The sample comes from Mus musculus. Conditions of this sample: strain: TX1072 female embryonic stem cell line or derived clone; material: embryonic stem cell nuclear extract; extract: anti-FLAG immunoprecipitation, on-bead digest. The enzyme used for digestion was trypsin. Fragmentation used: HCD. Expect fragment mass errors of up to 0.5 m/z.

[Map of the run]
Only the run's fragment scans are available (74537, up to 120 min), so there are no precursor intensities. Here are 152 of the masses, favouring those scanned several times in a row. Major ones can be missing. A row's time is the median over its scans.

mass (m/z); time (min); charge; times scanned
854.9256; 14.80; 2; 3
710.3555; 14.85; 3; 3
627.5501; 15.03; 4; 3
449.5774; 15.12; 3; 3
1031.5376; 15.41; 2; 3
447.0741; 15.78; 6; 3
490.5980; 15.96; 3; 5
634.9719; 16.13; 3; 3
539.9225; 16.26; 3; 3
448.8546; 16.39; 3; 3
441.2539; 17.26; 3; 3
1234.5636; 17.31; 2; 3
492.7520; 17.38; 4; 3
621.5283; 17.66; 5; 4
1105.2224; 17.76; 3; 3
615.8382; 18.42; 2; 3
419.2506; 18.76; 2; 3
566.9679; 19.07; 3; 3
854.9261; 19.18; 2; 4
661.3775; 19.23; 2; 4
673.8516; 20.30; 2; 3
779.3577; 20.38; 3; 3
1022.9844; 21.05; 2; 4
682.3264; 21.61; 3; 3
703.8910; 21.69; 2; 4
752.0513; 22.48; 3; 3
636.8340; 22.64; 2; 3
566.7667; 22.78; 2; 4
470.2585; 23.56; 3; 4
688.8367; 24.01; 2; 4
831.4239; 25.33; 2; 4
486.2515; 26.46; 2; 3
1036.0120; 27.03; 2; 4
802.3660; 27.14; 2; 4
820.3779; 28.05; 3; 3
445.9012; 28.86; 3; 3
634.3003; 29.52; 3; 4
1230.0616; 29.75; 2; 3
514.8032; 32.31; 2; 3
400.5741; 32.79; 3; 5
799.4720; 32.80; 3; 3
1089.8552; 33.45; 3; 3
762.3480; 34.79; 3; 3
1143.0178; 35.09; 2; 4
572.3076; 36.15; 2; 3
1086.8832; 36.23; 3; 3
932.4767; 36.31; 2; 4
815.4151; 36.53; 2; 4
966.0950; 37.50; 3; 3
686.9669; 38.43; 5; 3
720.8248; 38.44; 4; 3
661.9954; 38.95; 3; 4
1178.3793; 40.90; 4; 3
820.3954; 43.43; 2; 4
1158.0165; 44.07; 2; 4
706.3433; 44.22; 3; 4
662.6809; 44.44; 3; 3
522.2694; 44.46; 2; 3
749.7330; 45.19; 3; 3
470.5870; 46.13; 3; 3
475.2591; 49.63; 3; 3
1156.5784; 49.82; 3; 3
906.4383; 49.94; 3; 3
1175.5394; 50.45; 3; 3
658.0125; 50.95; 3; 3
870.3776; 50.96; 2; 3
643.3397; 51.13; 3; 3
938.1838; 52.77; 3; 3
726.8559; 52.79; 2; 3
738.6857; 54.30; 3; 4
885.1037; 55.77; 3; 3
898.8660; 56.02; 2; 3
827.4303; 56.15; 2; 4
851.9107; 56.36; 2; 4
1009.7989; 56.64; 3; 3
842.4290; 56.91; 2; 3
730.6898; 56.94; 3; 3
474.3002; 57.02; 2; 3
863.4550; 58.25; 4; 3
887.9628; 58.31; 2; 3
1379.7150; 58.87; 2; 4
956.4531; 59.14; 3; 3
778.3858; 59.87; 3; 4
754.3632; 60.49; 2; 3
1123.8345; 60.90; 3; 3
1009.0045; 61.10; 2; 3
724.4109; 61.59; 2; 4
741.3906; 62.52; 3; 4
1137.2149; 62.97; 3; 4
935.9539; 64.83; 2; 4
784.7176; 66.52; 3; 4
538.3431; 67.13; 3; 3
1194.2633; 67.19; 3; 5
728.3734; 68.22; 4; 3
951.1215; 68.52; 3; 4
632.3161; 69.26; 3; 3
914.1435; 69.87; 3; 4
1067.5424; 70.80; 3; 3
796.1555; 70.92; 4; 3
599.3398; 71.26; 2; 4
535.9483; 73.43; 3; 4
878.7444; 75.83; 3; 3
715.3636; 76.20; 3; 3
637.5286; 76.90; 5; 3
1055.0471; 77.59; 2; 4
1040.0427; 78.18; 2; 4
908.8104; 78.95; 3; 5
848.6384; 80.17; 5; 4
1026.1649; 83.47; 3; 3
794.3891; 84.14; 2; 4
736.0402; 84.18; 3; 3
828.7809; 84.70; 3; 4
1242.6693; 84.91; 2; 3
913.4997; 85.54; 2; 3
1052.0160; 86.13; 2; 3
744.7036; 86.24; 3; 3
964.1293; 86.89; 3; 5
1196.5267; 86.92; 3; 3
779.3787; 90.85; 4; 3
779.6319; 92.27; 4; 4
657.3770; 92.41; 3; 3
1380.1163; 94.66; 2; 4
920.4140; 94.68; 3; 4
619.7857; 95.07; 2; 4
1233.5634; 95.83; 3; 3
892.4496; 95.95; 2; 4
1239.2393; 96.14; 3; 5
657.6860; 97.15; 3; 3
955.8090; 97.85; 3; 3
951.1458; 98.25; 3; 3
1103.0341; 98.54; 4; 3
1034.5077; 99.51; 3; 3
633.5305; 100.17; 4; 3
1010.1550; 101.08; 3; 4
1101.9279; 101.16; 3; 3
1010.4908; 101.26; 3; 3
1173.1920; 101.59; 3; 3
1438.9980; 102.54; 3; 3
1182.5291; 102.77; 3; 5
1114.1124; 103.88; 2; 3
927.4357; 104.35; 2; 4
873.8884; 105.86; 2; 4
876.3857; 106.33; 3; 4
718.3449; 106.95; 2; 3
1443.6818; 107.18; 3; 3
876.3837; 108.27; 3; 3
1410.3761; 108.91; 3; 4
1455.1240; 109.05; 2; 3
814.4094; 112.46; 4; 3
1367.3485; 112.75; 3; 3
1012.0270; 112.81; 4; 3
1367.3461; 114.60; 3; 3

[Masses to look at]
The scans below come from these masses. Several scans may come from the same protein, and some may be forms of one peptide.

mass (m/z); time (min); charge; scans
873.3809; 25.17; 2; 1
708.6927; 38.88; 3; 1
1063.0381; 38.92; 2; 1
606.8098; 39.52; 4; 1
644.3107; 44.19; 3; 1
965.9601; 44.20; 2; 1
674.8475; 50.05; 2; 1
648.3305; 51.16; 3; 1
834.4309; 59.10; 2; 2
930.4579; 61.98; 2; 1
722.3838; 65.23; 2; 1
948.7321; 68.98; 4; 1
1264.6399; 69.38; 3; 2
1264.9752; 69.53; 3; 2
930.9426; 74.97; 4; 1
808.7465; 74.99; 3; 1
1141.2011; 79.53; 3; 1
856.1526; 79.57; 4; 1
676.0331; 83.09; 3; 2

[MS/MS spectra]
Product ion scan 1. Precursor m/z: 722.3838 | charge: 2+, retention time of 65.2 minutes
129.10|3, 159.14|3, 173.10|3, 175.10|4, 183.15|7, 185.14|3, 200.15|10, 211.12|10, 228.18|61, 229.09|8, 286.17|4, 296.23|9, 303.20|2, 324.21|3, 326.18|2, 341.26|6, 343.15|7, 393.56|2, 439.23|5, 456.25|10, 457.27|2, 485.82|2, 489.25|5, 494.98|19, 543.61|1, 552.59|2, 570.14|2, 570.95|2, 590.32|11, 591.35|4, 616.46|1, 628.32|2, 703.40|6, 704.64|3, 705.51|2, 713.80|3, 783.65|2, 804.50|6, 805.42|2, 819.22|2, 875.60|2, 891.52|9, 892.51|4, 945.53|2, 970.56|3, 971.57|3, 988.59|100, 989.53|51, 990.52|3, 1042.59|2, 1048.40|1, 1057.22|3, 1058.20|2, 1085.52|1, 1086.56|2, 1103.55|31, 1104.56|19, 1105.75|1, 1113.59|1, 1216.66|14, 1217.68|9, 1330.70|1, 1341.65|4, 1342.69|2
Proposed peptide: NILLT(ph)IGSYKNK
Probability correct: 50%
Runners-up: NILLTIGS(ph)YKNK 20%; NILLTIGSY(ph)KNK 20%
Protein: Multifunctional protein CAD (Cad, B2RQC6)
Annotation (top candidate):
* 129.10 = y1-H2O
* 200.15 = a2
* 211.12 = b2-NH3
* 228.18 = b2
* 324.21 = b3-NH3
* 341.26 = b3
* 805.42 = b7
* 1103.55 = y9
* 1104.56 = y9 M+1
* 1216.66 = y10
* 1217.68 = y10 M+1

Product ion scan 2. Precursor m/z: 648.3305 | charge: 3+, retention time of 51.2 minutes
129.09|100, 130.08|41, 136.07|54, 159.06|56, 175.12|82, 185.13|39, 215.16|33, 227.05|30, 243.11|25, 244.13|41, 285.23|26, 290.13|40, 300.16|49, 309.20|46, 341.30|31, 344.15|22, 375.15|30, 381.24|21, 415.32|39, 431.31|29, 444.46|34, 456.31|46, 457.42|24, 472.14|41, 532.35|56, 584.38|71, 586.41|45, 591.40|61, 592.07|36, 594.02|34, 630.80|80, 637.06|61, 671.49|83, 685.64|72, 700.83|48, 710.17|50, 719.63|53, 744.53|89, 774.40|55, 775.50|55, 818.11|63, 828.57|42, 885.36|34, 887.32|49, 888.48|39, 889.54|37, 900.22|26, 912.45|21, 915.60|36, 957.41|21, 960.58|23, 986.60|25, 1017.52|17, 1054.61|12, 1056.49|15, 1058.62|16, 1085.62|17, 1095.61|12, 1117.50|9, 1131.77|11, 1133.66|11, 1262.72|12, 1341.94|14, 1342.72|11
Proposed peptide: NGHFFPEQVLNKIEDR
Probability correct: 99%
Protein: Phosphoinositide 3-kinase regulatory subunit 4 (Pik3r4, Q8VD65)
Annotation:
* 175.12 = y1
* 290.13 = y2
* 309.20 = b3
* 415.32 = b7 2+ or y10 3+
* 444.46 = y7 2+
* 456.31 = b4
* 532.35 = y4
* 591.40 = y14 3+
* 744.53 = y12 2+
* 774.40 = y6
* 818.11 = y13 2+
* 885.36 = b15 2+
* 957.41 = b8
* 986.60 = y8
* 1056.49 = b9

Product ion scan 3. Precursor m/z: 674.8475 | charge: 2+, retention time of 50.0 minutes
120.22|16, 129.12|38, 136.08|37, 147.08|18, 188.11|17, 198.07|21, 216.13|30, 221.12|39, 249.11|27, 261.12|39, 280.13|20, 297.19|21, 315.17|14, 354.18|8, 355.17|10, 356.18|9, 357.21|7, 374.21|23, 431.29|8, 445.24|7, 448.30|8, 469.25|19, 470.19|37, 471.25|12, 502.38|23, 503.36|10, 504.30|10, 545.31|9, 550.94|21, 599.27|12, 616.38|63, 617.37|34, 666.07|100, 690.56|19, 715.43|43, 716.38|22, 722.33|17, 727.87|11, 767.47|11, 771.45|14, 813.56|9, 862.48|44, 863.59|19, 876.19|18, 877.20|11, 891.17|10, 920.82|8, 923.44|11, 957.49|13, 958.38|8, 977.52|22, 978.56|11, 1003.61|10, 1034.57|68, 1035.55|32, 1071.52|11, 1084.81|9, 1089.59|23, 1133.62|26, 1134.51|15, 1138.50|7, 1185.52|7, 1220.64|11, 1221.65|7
Proposed peptide: QSVGDFVNGALNK
Probability correct: 99%
Protein: Rho GTPase-activating protein 11A (Arhgap11a, Q80Y19)
Annotation:
* 120.22 = imm F
* 129.12 = y1-H2O
* 147.08 = y1
* 188.11 = a2
* 198.07 = b2-H2O
* 216.13 = b2
* 261.12 = y2
* 297.19 = b3-H2O
* 315.17 = b3
* 354.18 = b4-H2O
* 355.17 = b4-NH3
* 374.21 = y3
* 445.24 = y4
* 469.25 = b5-H2O
* 470.19 = b5-NH3
* 471.25 = b5-NH3 M+1
* 502.38 = y5
* 503.36 = y5 M+1
* 616.38 = y6
* 617.37 = y6 M+1
* 666.07 = p-H2O 2+
* 715.43 = y7
* 862.48 = y8
* 863.59 = y8 M+1
* 957.49 = b10-H2O
* 958.38 = b10-H2O M+1
* 977.52 = y9
* 978.56 = y9 M+1
* 1034.57 = y10
* 1035.55 = y10 M+1
* 1071.52 = b11-NH3
* 1133.62 = y11
* 1134.51 = y11 M+1
* 1185.52 = b12-NH3
* 1220.64 = y12
* 1221.65 = y12 M+1

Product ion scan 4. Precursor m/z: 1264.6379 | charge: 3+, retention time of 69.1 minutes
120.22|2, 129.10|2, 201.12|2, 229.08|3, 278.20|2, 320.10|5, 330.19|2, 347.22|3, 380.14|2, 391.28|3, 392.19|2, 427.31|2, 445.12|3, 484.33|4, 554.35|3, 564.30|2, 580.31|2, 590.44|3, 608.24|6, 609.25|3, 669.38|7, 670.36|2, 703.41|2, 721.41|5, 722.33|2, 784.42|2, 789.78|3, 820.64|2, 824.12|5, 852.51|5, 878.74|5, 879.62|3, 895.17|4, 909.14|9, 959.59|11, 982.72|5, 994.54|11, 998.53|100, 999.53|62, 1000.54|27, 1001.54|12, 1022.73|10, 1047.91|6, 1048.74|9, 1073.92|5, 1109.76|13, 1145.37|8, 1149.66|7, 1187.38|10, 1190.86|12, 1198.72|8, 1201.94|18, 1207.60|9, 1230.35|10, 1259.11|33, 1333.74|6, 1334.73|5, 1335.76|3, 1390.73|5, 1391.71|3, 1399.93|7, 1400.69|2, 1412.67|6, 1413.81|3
Proposed peptide: GDFFPPERPQQLPHGLGGIGMGLGPGGQPIDANHLSK
Probability correct: 99%
Protein: Heterogeneous nuclear ribonucleoprotein M (Hnrnpm, Q9D0E1)
Annotation:
* 120.22 = imm F
* 129.10 = y1-H2O
* 320.10 = b3
* 347.22 = y3
* 484.33 = y4
* 564.30 = b5
* 580.31 = y5-H2O
* 590.44 = y11 2+
* 669.38 = y6
* 670.36 = y6 M+1
* 784.42 = y7
* 824.12 = b14 2+
* 852.51 = b15 2+
* 909.14 = b16 2+
* 994.54 = y9
* 1022.73 = b19 2+
* 1145.37 = b22 2+
* 1187.38 = b35 3+
* 1190.86 = y25 2+
* 1201.94 = b23 2+
* 1207.60 = y35 3+
* 1230.35 = b24 2+
* 1333.74 = y13
* 1334.73 = y13 M+1
* 1390.73 = y14
* 1391.71 = y14 M+1
* 1399.93 = b28 2+
* 1412.67 = b12
* 1413.81 = b12 M+1

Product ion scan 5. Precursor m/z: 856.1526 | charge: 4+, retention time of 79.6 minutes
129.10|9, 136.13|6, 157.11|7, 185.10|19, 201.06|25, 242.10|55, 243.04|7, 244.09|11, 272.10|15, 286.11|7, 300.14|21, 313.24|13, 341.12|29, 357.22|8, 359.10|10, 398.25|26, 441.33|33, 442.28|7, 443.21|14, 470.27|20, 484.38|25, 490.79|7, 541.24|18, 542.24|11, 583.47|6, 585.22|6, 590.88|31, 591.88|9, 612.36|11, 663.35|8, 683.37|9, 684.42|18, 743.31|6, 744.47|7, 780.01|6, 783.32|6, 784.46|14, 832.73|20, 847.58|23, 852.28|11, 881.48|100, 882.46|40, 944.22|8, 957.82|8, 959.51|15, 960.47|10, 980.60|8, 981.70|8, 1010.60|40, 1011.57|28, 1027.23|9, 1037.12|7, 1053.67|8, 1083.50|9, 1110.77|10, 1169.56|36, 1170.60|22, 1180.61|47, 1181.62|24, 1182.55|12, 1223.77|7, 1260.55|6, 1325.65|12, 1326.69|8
Proposed peptide: (ac)-AAGVEAAAEVAATEPKMEEESGAPCVPSGNGAPGPK
Probability correct: 90%
Protein: Heterogeneous nuclear ribonucleoprotein M (Hnrnpm, Q9D0E1)
Annotation:
* 129.10 = y1-H2O
* 157.11 = a2
* 185.10 = b2
* 242.10 = b3
* 244.09 = y2
* 313.24 = a4
* 341.12 = b4
* 398.25 = y4
* 441.33 = y10 2+
* 470.27 = b5
* 490.79 = y11 2+
* 541.24 = b6
* 590.88 = y13 2+
* 612.36 = b7
* 683.37 = b8
* 784.46 = y9
* 881.48 = y10
* 882.46 = y10 M+1
* 980.60 = y11
* 1053.67 = b12
* 1083.50 = y12
* 1169.56 = b24 2+
* 1180.61 = y13
* 1181.62 = y13 M+1

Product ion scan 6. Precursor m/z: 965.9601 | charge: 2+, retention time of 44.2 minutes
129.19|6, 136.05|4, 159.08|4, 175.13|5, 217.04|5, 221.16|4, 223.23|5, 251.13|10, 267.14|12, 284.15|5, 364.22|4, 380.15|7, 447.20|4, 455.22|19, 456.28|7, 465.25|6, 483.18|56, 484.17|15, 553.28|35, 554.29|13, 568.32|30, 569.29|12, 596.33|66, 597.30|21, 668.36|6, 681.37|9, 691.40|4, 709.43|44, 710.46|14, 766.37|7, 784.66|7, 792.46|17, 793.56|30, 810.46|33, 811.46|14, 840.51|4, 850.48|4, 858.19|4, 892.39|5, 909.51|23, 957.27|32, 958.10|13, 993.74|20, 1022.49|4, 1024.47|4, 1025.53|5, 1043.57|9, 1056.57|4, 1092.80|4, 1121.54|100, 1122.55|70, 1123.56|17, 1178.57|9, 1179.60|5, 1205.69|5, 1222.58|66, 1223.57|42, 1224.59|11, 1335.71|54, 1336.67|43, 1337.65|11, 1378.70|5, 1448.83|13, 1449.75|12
Proposed peptide: SEEHLLTPDQLDGTGYR
Probability correct: 99%
Protein: Rho GTPase-activating protein 11A (Arhgap11a, Q80Y19)
Annotation:
* 136.05 = imm Y
* 175.13 = y1
* 217.04 = b2
* 455.22 = a4
* 465.25 = b4-H2O
* 483.18 = b4
* 484.17 = b4 M+1
* 553.28 = y5
* 554.29 = y5 M+1
* 568.32 = a5
* 596.33 = b5
* 597.30 = b5 M+1
* 668.36 = y6
* 681.37 = a6
* 691.40 = b6-H2O
* 709.43 = b6
* 710.46 = b6 M+1
* 792.46 = b7-H2O
* 793.56 = y14 2+
* 810.46 = b7
* 811.46 = b7 M+1
* 858.19 = y15 2+
* 892.39 = y8-NH3
* 909.51 = y8
* 957.27 = p-H2O 2+
* 1022.49 = b9
* 1024.47 = y9
* 1121.54 = y10
* 1122.55 = y10 M+1
* 1205.69 = y11-NH3
* 1222.58 = y11
* 1223.57 = y11 M+1
* 1335.71 = y12
* 1336.67 = y12 M+1
* 1378.70 = b12
* 1448.83 = y13
* 1449.75 = y13 M+1

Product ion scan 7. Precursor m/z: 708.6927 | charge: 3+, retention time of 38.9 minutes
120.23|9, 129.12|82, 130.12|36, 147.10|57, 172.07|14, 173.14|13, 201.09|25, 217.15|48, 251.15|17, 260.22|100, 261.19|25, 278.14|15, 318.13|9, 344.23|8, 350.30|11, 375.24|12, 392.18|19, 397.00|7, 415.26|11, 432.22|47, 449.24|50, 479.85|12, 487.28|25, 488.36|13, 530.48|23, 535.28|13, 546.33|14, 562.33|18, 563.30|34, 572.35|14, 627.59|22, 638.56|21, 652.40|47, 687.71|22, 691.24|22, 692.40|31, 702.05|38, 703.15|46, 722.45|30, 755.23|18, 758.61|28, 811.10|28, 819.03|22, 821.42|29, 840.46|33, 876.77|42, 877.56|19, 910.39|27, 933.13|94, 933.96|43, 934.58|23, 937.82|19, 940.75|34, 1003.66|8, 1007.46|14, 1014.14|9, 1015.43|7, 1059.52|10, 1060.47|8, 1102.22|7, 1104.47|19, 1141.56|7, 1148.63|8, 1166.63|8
Proposed peptide: MLKDKFNECGHVLYADIK
Probability correct: 99%
Protein: Heterogeneous nuclear ribonucleoprotein M (Hnrnpm, Q9D0E1)
Annotation:
* 120.23 = imm F
* 129.12 = y1-H2O
* 147.10 = y1
* 217.15 = a2
* 260.22 = y2
* 375.24 = y3
* 479.85 = y8 2+
* 546.33 = b9-H2O 2+ or y14 3+
* 627.59 = y16 3+
* 652.40 = b11 2+
* 702.05 = b12 2+
* 722.45 = y6
* 755.23 = y13 2+
* 758.61 = b13 2+
* 819.03 = y14 2+
* 821.42 = y7
* 876.77 = y15 2+
* 933.13 = b16 2+
* 940.75 = y16 2+
* 1015.43 = y9
* 1148.63 = b10-H2O
* 1166.63 = b10

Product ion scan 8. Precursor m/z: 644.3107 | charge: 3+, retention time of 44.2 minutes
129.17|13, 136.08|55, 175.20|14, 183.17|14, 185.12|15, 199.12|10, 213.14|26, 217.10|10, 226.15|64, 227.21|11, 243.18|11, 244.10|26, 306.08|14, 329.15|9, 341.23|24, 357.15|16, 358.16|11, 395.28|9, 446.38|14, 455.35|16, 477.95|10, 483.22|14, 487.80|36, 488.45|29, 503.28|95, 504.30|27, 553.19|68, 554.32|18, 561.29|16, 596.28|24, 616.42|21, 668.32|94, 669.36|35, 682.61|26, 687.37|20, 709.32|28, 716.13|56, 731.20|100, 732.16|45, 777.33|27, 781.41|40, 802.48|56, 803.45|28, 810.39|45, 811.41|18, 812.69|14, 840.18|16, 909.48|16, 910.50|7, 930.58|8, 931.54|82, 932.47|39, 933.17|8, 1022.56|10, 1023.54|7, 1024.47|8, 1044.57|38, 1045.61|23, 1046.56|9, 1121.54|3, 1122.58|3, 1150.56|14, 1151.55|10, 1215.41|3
The same neutral mass as scan 6, at another charge and at about the same time. Recurring here: scan 6's b7, b9, y1, y5, y6, y8, y9 and y10.
Proposed peptide: SEEHLLTPDQLDGTGYR
Probability correct: 99%
Protein: Rho GTPase-activating protein 11A (Arhgap11a, Q80Y19)
Annotation:
* 136.08 = imm Y
* 175.20 = y1
* 199.12 = b2-H2O
* 217.10 = b2
* 395.28 = y3
* 446.38 = y8-H2O 2+
* 455.35 = y8 2+
* 483.22 = b4
* 553.19 = y5
* 554.32 = y5 M+1
* 561.29 = y10 2+
* 596.28 = b5
* 668.32 = y6
* 669.36 = y6 M+1
* 709.32 = b6
* 781.41 = y7
* 810.39 = b7
* 811.41 = b7 M+1
* 909.48 = y8
* 910.50 = y8 M+1
* 1022.56 = b9
* 1023.54 = b9 M+1
* 1024.47 = y9
* 1121.54 = y10
* 1122.58 = a10
* 1150.56 = b10
* 1151.55 = b10 M+1

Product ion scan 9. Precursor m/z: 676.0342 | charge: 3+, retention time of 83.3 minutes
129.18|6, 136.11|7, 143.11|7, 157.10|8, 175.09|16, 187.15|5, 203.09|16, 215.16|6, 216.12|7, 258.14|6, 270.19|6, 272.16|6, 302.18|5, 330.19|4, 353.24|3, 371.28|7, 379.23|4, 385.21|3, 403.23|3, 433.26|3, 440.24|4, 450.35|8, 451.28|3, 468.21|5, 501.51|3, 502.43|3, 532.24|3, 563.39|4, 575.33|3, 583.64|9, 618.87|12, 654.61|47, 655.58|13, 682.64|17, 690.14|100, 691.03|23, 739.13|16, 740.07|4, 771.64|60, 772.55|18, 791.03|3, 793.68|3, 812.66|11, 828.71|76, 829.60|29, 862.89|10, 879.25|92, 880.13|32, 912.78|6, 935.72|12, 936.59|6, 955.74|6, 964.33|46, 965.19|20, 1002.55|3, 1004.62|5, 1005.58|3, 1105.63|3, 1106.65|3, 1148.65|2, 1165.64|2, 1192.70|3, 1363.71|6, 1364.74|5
Proposed peptide: VGLTNYAAAYCTGLLLARR
Probability correct: 99%
Protein: Large ribosomal subunit protein uL18 (Rpl5, P47962)
Annotation:
* 129.18 = a2
* 136.11 = imm Y
* 175.09 = y1
* 258.14 = y4 2+
* 270.19 = b3
* 353.24 = b4-H2O
* 385.21 = y3-NH3
* 450.35 = y8 2+
* 468.21 = b5-NH3
* 583.64 = y10 2+
* 618.87 = y11 2+
* 654.61 = y12 2+
* 690.14 = y13 2+
* 771.64 = y14 2+
* 812.66 = b16 2+
* 828.71 = y15 2+
* 879.25 = y16 2+
* 935.72 = y17 2+
* 964.33 = y18 2+
* 1002.55 = y9
* 1148.65 = y10-NH3
* 1165.64 = y10

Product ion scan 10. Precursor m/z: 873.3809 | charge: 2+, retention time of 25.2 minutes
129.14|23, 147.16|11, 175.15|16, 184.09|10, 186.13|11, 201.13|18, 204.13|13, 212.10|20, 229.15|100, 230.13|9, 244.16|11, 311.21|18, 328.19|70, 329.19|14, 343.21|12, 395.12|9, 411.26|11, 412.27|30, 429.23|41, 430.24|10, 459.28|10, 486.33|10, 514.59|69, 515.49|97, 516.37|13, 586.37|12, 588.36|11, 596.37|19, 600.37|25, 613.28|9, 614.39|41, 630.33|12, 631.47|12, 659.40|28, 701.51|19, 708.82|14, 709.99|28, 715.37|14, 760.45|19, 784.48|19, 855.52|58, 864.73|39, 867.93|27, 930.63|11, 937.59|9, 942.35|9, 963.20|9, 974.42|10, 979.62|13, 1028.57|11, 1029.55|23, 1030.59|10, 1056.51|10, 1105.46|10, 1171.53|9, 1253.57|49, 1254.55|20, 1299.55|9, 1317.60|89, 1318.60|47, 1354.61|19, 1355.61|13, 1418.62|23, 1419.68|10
Proposed peptide: NNVTPDMMEEM(ox)YKK
Probability correct: 50%
Runners-up: NNVTPDMM(ox)EEMYKK 30%; NNVTPDM(ox)MEEMYKK 5%
Protein: Large ribosomal subunit protein uL18 (Rpl5, P47962)
Annotation (top candidate):
* 129.14 = y1-H2O
* 147.16 = y1
* 201.13 = a2
* 212.10 = b2-NH3
* 229.15 = b2
* 311.21 = b3-NH3
* 328.19 = b3
* 411.26 = b4-H2O
* 412.27 = b4-NH3
* 429.23 = b4
* 430.24 = b4 M+1
* 613.28 = a6
* 659.40 = y10 2+
* 709.99 = y11 2+
* 864.73 = p-H2O 2+
* 974.42 = y7
* 1105.46 = y8
* 1299.55 = y10-H2O
* 1317.60 = y10
* 1318.60 = y10 M+1
* 1418.62 = y11
* 1419.68 = y11 M+1

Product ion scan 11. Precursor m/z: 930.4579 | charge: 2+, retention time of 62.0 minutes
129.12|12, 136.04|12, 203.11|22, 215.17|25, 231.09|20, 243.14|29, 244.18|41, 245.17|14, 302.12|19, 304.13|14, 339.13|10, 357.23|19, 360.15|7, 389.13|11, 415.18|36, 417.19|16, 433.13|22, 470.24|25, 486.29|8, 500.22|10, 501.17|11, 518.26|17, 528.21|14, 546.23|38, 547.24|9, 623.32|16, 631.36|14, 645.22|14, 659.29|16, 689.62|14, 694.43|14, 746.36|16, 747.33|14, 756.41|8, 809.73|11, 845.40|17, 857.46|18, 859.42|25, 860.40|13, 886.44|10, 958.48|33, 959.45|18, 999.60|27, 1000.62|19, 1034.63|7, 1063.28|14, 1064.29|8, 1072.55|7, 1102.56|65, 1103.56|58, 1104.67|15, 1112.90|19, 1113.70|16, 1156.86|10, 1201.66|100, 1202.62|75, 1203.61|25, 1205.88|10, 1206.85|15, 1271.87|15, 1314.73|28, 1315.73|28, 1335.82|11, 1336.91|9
Proposed peptide: IEGDMIVCAAYAHELPK
Probability correct: 99%
Protein: Large ribosomal subunit protein uL18 (Rpl5, P47962)
Annotation:
* 129.12 = y1-H2O
* 136.04 = imm Y
* 215.17 = a2
* 243.14 = b2
* 244.18 = y2
* 357.23 = y3
* 415.18 = b4
* 486.29 = y4
* 500.22 = y9 2+
* 518.26 = a5
* 528.21 = b5-H2O
* 546.23 = b5
* 547.24 = b5 M+1
* 623.32 = y5
* 631.36 = a6
* 659.29 = b6
* 694.43 = y6
* 857.46 = y7
* 999.60 = y9
* 1000.62 = y9 M+1
* 1102.56 = y10
* 1201.66 = y11
* 1202.62 = y11 M+1
* 1314.73 = y12
* 1315.73 = y12 M+1

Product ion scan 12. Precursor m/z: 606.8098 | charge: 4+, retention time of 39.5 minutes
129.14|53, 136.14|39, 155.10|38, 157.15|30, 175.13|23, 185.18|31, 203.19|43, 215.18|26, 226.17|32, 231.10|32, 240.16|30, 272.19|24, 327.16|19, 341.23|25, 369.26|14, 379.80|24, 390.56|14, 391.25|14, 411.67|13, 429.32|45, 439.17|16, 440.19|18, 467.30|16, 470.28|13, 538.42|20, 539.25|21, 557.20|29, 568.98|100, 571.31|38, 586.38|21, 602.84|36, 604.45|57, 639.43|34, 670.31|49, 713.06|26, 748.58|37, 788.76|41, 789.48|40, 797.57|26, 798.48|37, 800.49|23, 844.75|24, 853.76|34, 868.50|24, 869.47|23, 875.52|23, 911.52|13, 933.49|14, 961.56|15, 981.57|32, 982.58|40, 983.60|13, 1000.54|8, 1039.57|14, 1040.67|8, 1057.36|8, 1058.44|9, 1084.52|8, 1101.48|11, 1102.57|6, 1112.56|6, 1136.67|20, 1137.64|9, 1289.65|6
Proposed peptide: QQSLVEKCDSVAPGALQVTEHGK
Probability correct: 99%
Protein: Rho GTPase-activating protein 11A (Arhgap11a, Q80Y19)
Annotation:
* 129.14 = y1-H2O or b2 2+
* 240.16 = b2-NH3
* 327.16 = b3-NH3
* 341.23 = y3
* 379.80 = y11 3+
* 439.17 = b4-H2O
* 440.19 = b4-NH3
* 470.28 = y4
* 538.42 = b5-H2O or y16 3+
* 539.25 = b5-NH3
* 568.98 = y11 2+
* 571.31 = y5
* 604.45 = y12 2+
* 670.31 = y6
* 713.06 = b14-H2O 2+
* 748.58 = b15-H2O 2+
* 797.57 = y16-H2O 2+
* 798.48 = y7
* 911.52 = y8
* 982.58 = y9
* 983.60 = y9 M+1
* 1039.57 = y10
* 1040.67 = y10 M+1
* 1084.52 = y21 2+
* 1101.48 = b10-NH3
* 1102.57 = b10-NH3 M+1
* 1136.67 = y11
* 1137.64 = y11 M+1
* 1289.65 = y13-NH3

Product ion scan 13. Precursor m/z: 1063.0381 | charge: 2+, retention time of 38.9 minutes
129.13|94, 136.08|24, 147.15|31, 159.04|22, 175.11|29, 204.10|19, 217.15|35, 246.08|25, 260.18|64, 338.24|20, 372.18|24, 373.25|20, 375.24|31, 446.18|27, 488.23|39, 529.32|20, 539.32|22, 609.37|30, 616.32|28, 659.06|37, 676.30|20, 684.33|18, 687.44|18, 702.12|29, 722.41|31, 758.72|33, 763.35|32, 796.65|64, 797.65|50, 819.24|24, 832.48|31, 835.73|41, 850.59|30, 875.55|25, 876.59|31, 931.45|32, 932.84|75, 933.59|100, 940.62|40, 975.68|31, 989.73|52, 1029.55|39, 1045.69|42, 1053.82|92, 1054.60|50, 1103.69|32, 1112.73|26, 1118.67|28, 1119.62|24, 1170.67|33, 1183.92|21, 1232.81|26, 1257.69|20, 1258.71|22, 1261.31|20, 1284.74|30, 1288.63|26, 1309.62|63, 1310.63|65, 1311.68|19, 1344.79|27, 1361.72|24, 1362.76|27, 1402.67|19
Proposed peptide: MLKDKFNECGHVLYADIK picked at isotope +1
Probability correct: 99%
Protein: Heterogeneous nuclear ribonucleoprotein M (Hnrnpm, Q9D0E1)
Annotation:
* 129.13 = y1-H2O
* 136.08 = imm Y
* 147.15 = y1
* 217.15 = a2
* 260.18 = y2
* 375.24 = y3
* 446.18 = y4
* 488.23 = b4
* 609.37 = y5
* 616.32 = b5
* 702.12 = b12 2+
* 722.41 = y6
* 763.35 = b6
* 819.24 = y14 2+
* 875.55 = b15 2+
* 876.59 = y15 2+
* 940.62 = y16 2+
* 1053.82 = p-H2O 2+
* 1118.67 = y10
* 1119.62 = y10 M+1
* 1361.72 = y12
* 1402.67 = b12

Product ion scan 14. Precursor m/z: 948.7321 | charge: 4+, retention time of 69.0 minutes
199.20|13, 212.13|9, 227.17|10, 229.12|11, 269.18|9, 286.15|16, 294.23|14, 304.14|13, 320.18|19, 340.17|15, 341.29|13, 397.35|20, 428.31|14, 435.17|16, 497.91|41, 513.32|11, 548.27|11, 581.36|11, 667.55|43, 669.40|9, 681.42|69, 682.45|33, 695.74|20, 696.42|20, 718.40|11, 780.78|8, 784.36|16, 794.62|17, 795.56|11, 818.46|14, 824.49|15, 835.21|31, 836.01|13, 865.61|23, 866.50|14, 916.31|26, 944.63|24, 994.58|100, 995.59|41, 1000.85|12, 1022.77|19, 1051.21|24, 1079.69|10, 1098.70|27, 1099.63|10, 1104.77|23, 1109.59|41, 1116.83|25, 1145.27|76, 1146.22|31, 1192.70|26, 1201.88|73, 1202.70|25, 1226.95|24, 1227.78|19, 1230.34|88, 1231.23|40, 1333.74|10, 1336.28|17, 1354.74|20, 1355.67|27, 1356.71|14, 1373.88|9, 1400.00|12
The same neutral mass as scan 4, in a different charge state and at about the same time. The peaks in common include scan 4's b22 2+, b23 2+, b24 2+, b28 2+, y6, y7, y9 and y13.
Proposed peptide: GDFFPPERPQQLPHGLGGIGMGLGPGGQPIDANHLSK
Probability correct: 90%
Protein: Heterogeneous nuclear ribonucleoprotein M (Hnrnpm, Q9D0E1)
Annotation:
* 320.18 = b3
* 497.91 = y9 2+
* 667.55 = y13 2+
* 669.40 = y6
* 780.78 = y16 2+
* 784.36 = y7
* 944.63 = p-H2O 4+
* 994.58 = y9
* 995.59 = y9 M+1
* 1022.77 = b19 2+
* 1051.21 = b20 2+
* 1109.59 = y33 3+
* 1116.83 = b21 2+
* 1145.27 = b22 2+
* 1192.70 = b23-H2O 2+
* 1201.88 = b23 2+
* 1230.34 = b24 2+
* 1333.74 = y13
* 1400.00 = b28 2+

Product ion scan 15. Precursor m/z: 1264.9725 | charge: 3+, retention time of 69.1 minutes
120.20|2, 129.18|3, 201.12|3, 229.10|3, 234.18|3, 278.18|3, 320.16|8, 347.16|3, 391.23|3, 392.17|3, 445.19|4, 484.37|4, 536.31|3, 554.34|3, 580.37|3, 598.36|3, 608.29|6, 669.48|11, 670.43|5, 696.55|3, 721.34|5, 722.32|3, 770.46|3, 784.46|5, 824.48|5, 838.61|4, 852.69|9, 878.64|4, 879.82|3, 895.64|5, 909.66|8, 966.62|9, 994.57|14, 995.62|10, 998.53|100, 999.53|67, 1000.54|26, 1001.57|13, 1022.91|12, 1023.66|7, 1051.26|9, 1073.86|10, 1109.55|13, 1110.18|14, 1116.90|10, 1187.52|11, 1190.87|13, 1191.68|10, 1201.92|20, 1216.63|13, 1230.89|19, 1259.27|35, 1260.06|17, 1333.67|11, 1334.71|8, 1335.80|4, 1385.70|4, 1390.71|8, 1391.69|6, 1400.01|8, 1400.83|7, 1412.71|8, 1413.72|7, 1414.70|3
Proposed peptide: GDFFPPERPQ(deam)QLPHGLGGIGMGLGPGGQPIDANHLSK
Probability correct: 45%
Runners-up: GDFFPPERPQQ(deam)LPHGLGGIGMGLGPGGQPIDANHLSK 40%; another sequence or form 15%
Protein: Heterogeneous nuclear ribonucleoprotein M (Hnrnpm, Q9D0E1)
Annotation (top candidate):
* 120.20 = imm F
* 129.18 = y1-H2O
* 234.18 = y2
* 320.16 = b3
* 347.16 = y3
* 484.37 = y4
* 536.31 = a5
* 580.37 = y5-H2O
* 598.36 = y5
* 669.48 = y6
* 670.43 = y6 M+1
* 784.46 = y7
* 824.48 = b14 2+
* 909.66 = b16 2+
* 966.62 = b18 2+
* 994.57 = y9
* 995.62 = y9 M+1
* 1022.91 = b19 2+
* 1073.86 = y23 2+
* 1109.55 = y33 3+
* 1116.90 = b21 2+
* 1187.52 = b35 3+
* 1190.87 = y25 2+
* 1201.92 = b23 2+ or y35-H2O 3+
* 1216.63 = b36 3+
* 1230.89 = b24 2+
* 1259.27 = p-H2O 3+
* 1333.67 = y13
* 1334.71 = y13 M+1
* 1385.70 = a12
* 1390.71 = y14
* 1391.69 = y14 M+1

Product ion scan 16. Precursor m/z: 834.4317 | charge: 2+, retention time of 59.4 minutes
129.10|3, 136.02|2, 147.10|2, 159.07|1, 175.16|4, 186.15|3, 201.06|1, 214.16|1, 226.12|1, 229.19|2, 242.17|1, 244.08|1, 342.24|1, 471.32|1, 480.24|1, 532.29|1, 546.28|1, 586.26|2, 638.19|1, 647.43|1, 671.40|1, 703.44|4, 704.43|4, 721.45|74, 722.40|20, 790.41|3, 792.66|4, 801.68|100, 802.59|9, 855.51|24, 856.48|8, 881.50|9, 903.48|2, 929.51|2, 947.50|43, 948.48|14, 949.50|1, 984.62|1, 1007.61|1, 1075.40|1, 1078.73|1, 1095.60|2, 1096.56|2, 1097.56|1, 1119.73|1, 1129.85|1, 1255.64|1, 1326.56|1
Proposed peptide: VTNRDIIC(diox)QIAYAR
Probability correct: 90%
Protein: Large ribosomal subunit protein uL18 (Rpl5, P47962)
Annotation:
* 136.02 = imm Y
* 175.16 = y1
* 586.26 = b5
* 703.44 = y6-H2O
* 704.43 = y6-NH3
* 721.45 = y6
* 722.40 = y6 M+1
* 856.48 = y7
* 929.51 = b8-H2O
* 947.50 = b8
* 948.48 = b8 M+1

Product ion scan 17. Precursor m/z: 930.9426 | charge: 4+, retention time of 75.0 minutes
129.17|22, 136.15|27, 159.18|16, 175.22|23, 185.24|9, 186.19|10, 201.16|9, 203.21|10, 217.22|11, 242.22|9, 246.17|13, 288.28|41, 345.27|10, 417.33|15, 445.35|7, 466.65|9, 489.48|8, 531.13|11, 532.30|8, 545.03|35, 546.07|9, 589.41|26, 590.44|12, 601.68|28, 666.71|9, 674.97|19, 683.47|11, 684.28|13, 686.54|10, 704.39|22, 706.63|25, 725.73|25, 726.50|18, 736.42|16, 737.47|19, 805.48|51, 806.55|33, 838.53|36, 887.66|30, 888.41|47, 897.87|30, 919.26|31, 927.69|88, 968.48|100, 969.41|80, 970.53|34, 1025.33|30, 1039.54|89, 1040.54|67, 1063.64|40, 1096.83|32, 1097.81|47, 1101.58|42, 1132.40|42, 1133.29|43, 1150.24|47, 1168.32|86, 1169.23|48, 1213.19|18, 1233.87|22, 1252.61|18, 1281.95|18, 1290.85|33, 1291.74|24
Proposed peptide: QFCHTVGYPCVVRPSYVLSGAAMNVAYTDGDLER picked at isotope +2
Probability correct: 95%
Protein: Multifunctional protein CAD (Cad, B2RQC6)
Annotation:
* 136.15 = imm Y
* 175.22 = y1
* 417.33 = y3
* 589.41 = y5
* 590.44 = y5 M+1
* 684.28 = b18 3+
* 704.39 = y6
* 805.48 = y7
* 806.55 = y7 M+1
* 968.48 = y8
* 1025.33 = b18 2+
* 1039.54 = y9
* 1040.54 = y9 M+1
* 1097.81 = b20 2+
* 1101.58 = b31 3+
* 1133.29 = b21 2+
* 1233.87 = y23-H2O 2+ or b23 2+
* 1252.61 = y11

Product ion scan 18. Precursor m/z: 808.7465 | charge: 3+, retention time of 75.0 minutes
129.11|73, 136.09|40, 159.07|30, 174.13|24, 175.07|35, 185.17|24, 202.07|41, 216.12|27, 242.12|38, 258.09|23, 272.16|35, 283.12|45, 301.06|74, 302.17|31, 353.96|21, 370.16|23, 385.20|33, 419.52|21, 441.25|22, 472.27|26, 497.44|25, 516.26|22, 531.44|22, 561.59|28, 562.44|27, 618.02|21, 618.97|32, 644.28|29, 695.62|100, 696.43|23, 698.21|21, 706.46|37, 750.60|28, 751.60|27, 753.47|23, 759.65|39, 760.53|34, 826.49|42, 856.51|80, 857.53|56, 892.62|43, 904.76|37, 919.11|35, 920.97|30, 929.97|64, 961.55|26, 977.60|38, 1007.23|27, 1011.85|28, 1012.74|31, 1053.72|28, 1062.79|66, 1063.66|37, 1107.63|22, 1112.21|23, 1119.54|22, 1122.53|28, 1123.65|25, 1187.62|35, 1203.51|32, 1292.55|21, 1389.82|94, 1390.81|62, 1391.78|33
Proposed peptide: NSVTGGTAAFEPSLDYCVVKIPR
Probability correct: 99%
Protein: Multifunctional protein CAD (Cad, B2RQC6)
Annotation:
* 136.09 = imm Y
* 174.13 = a2
* 175.07 = y1
* 185.17 = b2-NH3
* 202.07 = b2
* 272.16 = y2
* 283.12 = b3-H2O
* 301.06 = b3
* 385.20 = y3
* 441.25 = b5-H2O
* 516.26 = b6
* 695.62 = y12 2+
* 759.65 = y13 2+ or b9
* 904.76 = y16 2+
* 977.60 = y8
* 1053.72 = y20-H2O 2+
* 1062.79 = y20 2+
* 1112.21 = y21 2+
* 1292.55 = y11
* 1389.82 = y12
* 1390.81 = y12 M+1

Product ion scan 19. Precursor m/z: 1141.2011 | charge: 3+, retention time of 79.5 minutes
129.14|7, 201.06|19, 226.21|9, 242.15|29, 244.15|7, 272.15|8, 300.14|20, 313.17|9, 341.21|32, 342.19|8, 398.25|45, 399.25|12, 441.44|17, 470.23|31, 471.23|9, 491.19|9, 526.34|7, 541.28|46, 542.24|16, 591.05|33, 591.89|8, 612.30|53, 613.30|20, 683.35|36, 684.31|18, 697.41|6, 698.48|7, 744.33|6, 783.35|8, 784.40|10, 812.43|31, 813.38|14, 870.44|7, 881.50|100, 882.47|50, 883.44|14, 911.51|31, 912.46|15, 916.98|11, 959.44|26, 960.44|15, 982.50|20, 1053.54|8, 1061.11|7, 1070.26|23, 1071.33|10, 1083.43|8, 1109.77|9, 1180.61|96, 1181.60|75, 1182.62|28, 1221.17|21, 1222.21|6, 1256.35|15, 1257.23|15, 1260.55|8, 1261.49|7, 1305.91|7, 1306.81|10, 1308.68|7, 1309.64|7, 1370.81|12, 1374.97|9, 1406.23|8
Same neutral mass as scan 5, in a different charge state and at about the same time. The peaks in common include scan 5's y2, y4, y9, y10, y10 2+, y12, y13 and y13 2+.
Proposed peptide: (ac)-AAGVEAAAEVAATEPKMEEESGAPCVPSGNGAPGPK
Probability correct: 99%
Protein: Heterogeneous nuclear ribonucleoprotein M (Hnrnpm, Q9D0E1)
Annotation:
* 129.14 = y1-H2O
* 226.21 = y2-H2O
* 242.15 = b3
* 244.15 = y2
* 313.17 = a4
* 341.21 = b4
* 398.25 = y4
* 399.25 = y4 M+1
* 441.44 = y10 2+
* 470.23 = b5
* 471.23 = b5 M+1
* 526.34 = y6
* 541.28 = b6
* 542.24 = b6 M+1
* 591.05 = y13 2+
* 612.30 = b7
* 613.30 = b7 M+1
* 683.35 = b8
* 684.31 = b8 M+1
* 697.41 = y8
* 698.48 = y16 2+
* 784.40 = y9
* 812.43 = b9
* 813.38 = b9 M+1
* 881.50 = y10
* 882.47 = y10 M+1
* 911.51 = b10
* 912.46 = b10 M+1
* 982.50 = b11
* 1053.54 = b12
* 1070.26 = y22 2+
* 1083.43 = y12
* 1180.61 = y13
* 1181.60 = y13 M+1
* 1256.35 = y26 2+
* 1305.91 = y27 2+
* 1308.68 = y15
* 1309.64 = y15 M+1

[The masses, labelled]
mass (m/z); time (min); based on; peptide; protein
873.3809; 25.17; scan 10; NNVTPDMMEEM(ox)YKK (site uncertain); Rpl5
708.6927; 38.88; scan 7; MLKDKFNECGHVLYADIK; Hnrnpm
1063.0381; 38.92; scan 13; MLKDKFNECGHVLYADIK picked at isotope +1; Hnrnpm
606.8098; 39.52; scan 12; QQSLVEKCDSVAPGALQVTEHGK; Arhgap11a
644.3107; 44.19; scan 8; SEEHLLTPDQLDGTGYR; Arhgap11a
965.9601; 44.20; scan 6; SEEHLLTPDQLDGTGYR; Arhgap11a
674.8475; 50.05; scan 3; QSVGDFVNGALNK; Arhgap11a
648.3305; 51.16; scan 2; NGHFFPEQVLNKIEDR; Pik3r4
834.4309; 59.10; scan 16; VTNRDIIC(diox)QIAYAR; Rpl5
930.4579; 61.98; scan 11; IEGDMIVCAAYAHELPK; Rpl5
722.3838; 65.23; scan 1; NILLT(ph)IGSYKNK (site uncertain); Cad
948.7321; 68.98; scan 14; GDFFPPERPQQLPHGLGGIGMGLGPGGQPIDANHLSK; Hnrnpm
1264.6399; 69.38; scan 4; GDFFPPERPQQLPHGLGGIGMGLGPGGQPIDANHLSK; Hnrnpm
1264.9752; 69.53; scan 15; GDFFPPERPQ(deam)QLPHGLGGIGMGLGPGGQPIDANHLSK (site uncertain); Hnrnpm
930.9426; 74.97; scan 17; QFCHTVGYPCVVRPSYVLSGAAMNVAYTDGDLER picked at isotope +2; Cad
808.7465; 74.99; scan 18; NSVTGGTAAFEPSLDYCVVKIPR; Cad
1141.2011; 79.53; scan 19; (ac)-AAGVEAAAEVAATEPKMEEESGAPCVPSGNGAPGPK; Hnrnpm
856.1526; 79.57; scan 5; (ac)-AAGVEAAAEVAATEPKMEEESGAPCVPSGNGAPGPK; Hnrnpm
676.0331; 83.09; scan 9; VGLTNYAAAYCTGLLLARR; Rpl5

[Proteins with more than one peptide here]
- Scans 1, 17 and 18: 3 peptides of Multifunctional protein CAD (Cad, B2RQC6). These scans cover residues 720-742, 1076-1109 and 1314-1325 of its 2225 residues.
- Scans 3, 6, 8 and 12: 3 peptides of Rho GTPase-activating protein 11A (Arhgap11a, Q80Y19). These scans cover residues 283-295, 499-515 and 756-778 of its 987 residues.
- Scans 4, 5, 7, 13, 14, 15 and 19: 3 peptides of Heterogeneous nuclear ribonucleoprotein M (Hnrnpm, Q9D0E1). These scans cover residues 2-37, 285-321 and 667-684 of its 729 residues.
- Scans 9, 10, 11 and 16: 4 peptides of Large ribosomal subunit protein uL18 (Rpl5, P47962). These scans cover residues 55-85, 90-108 and 229-242 of its 297 residues.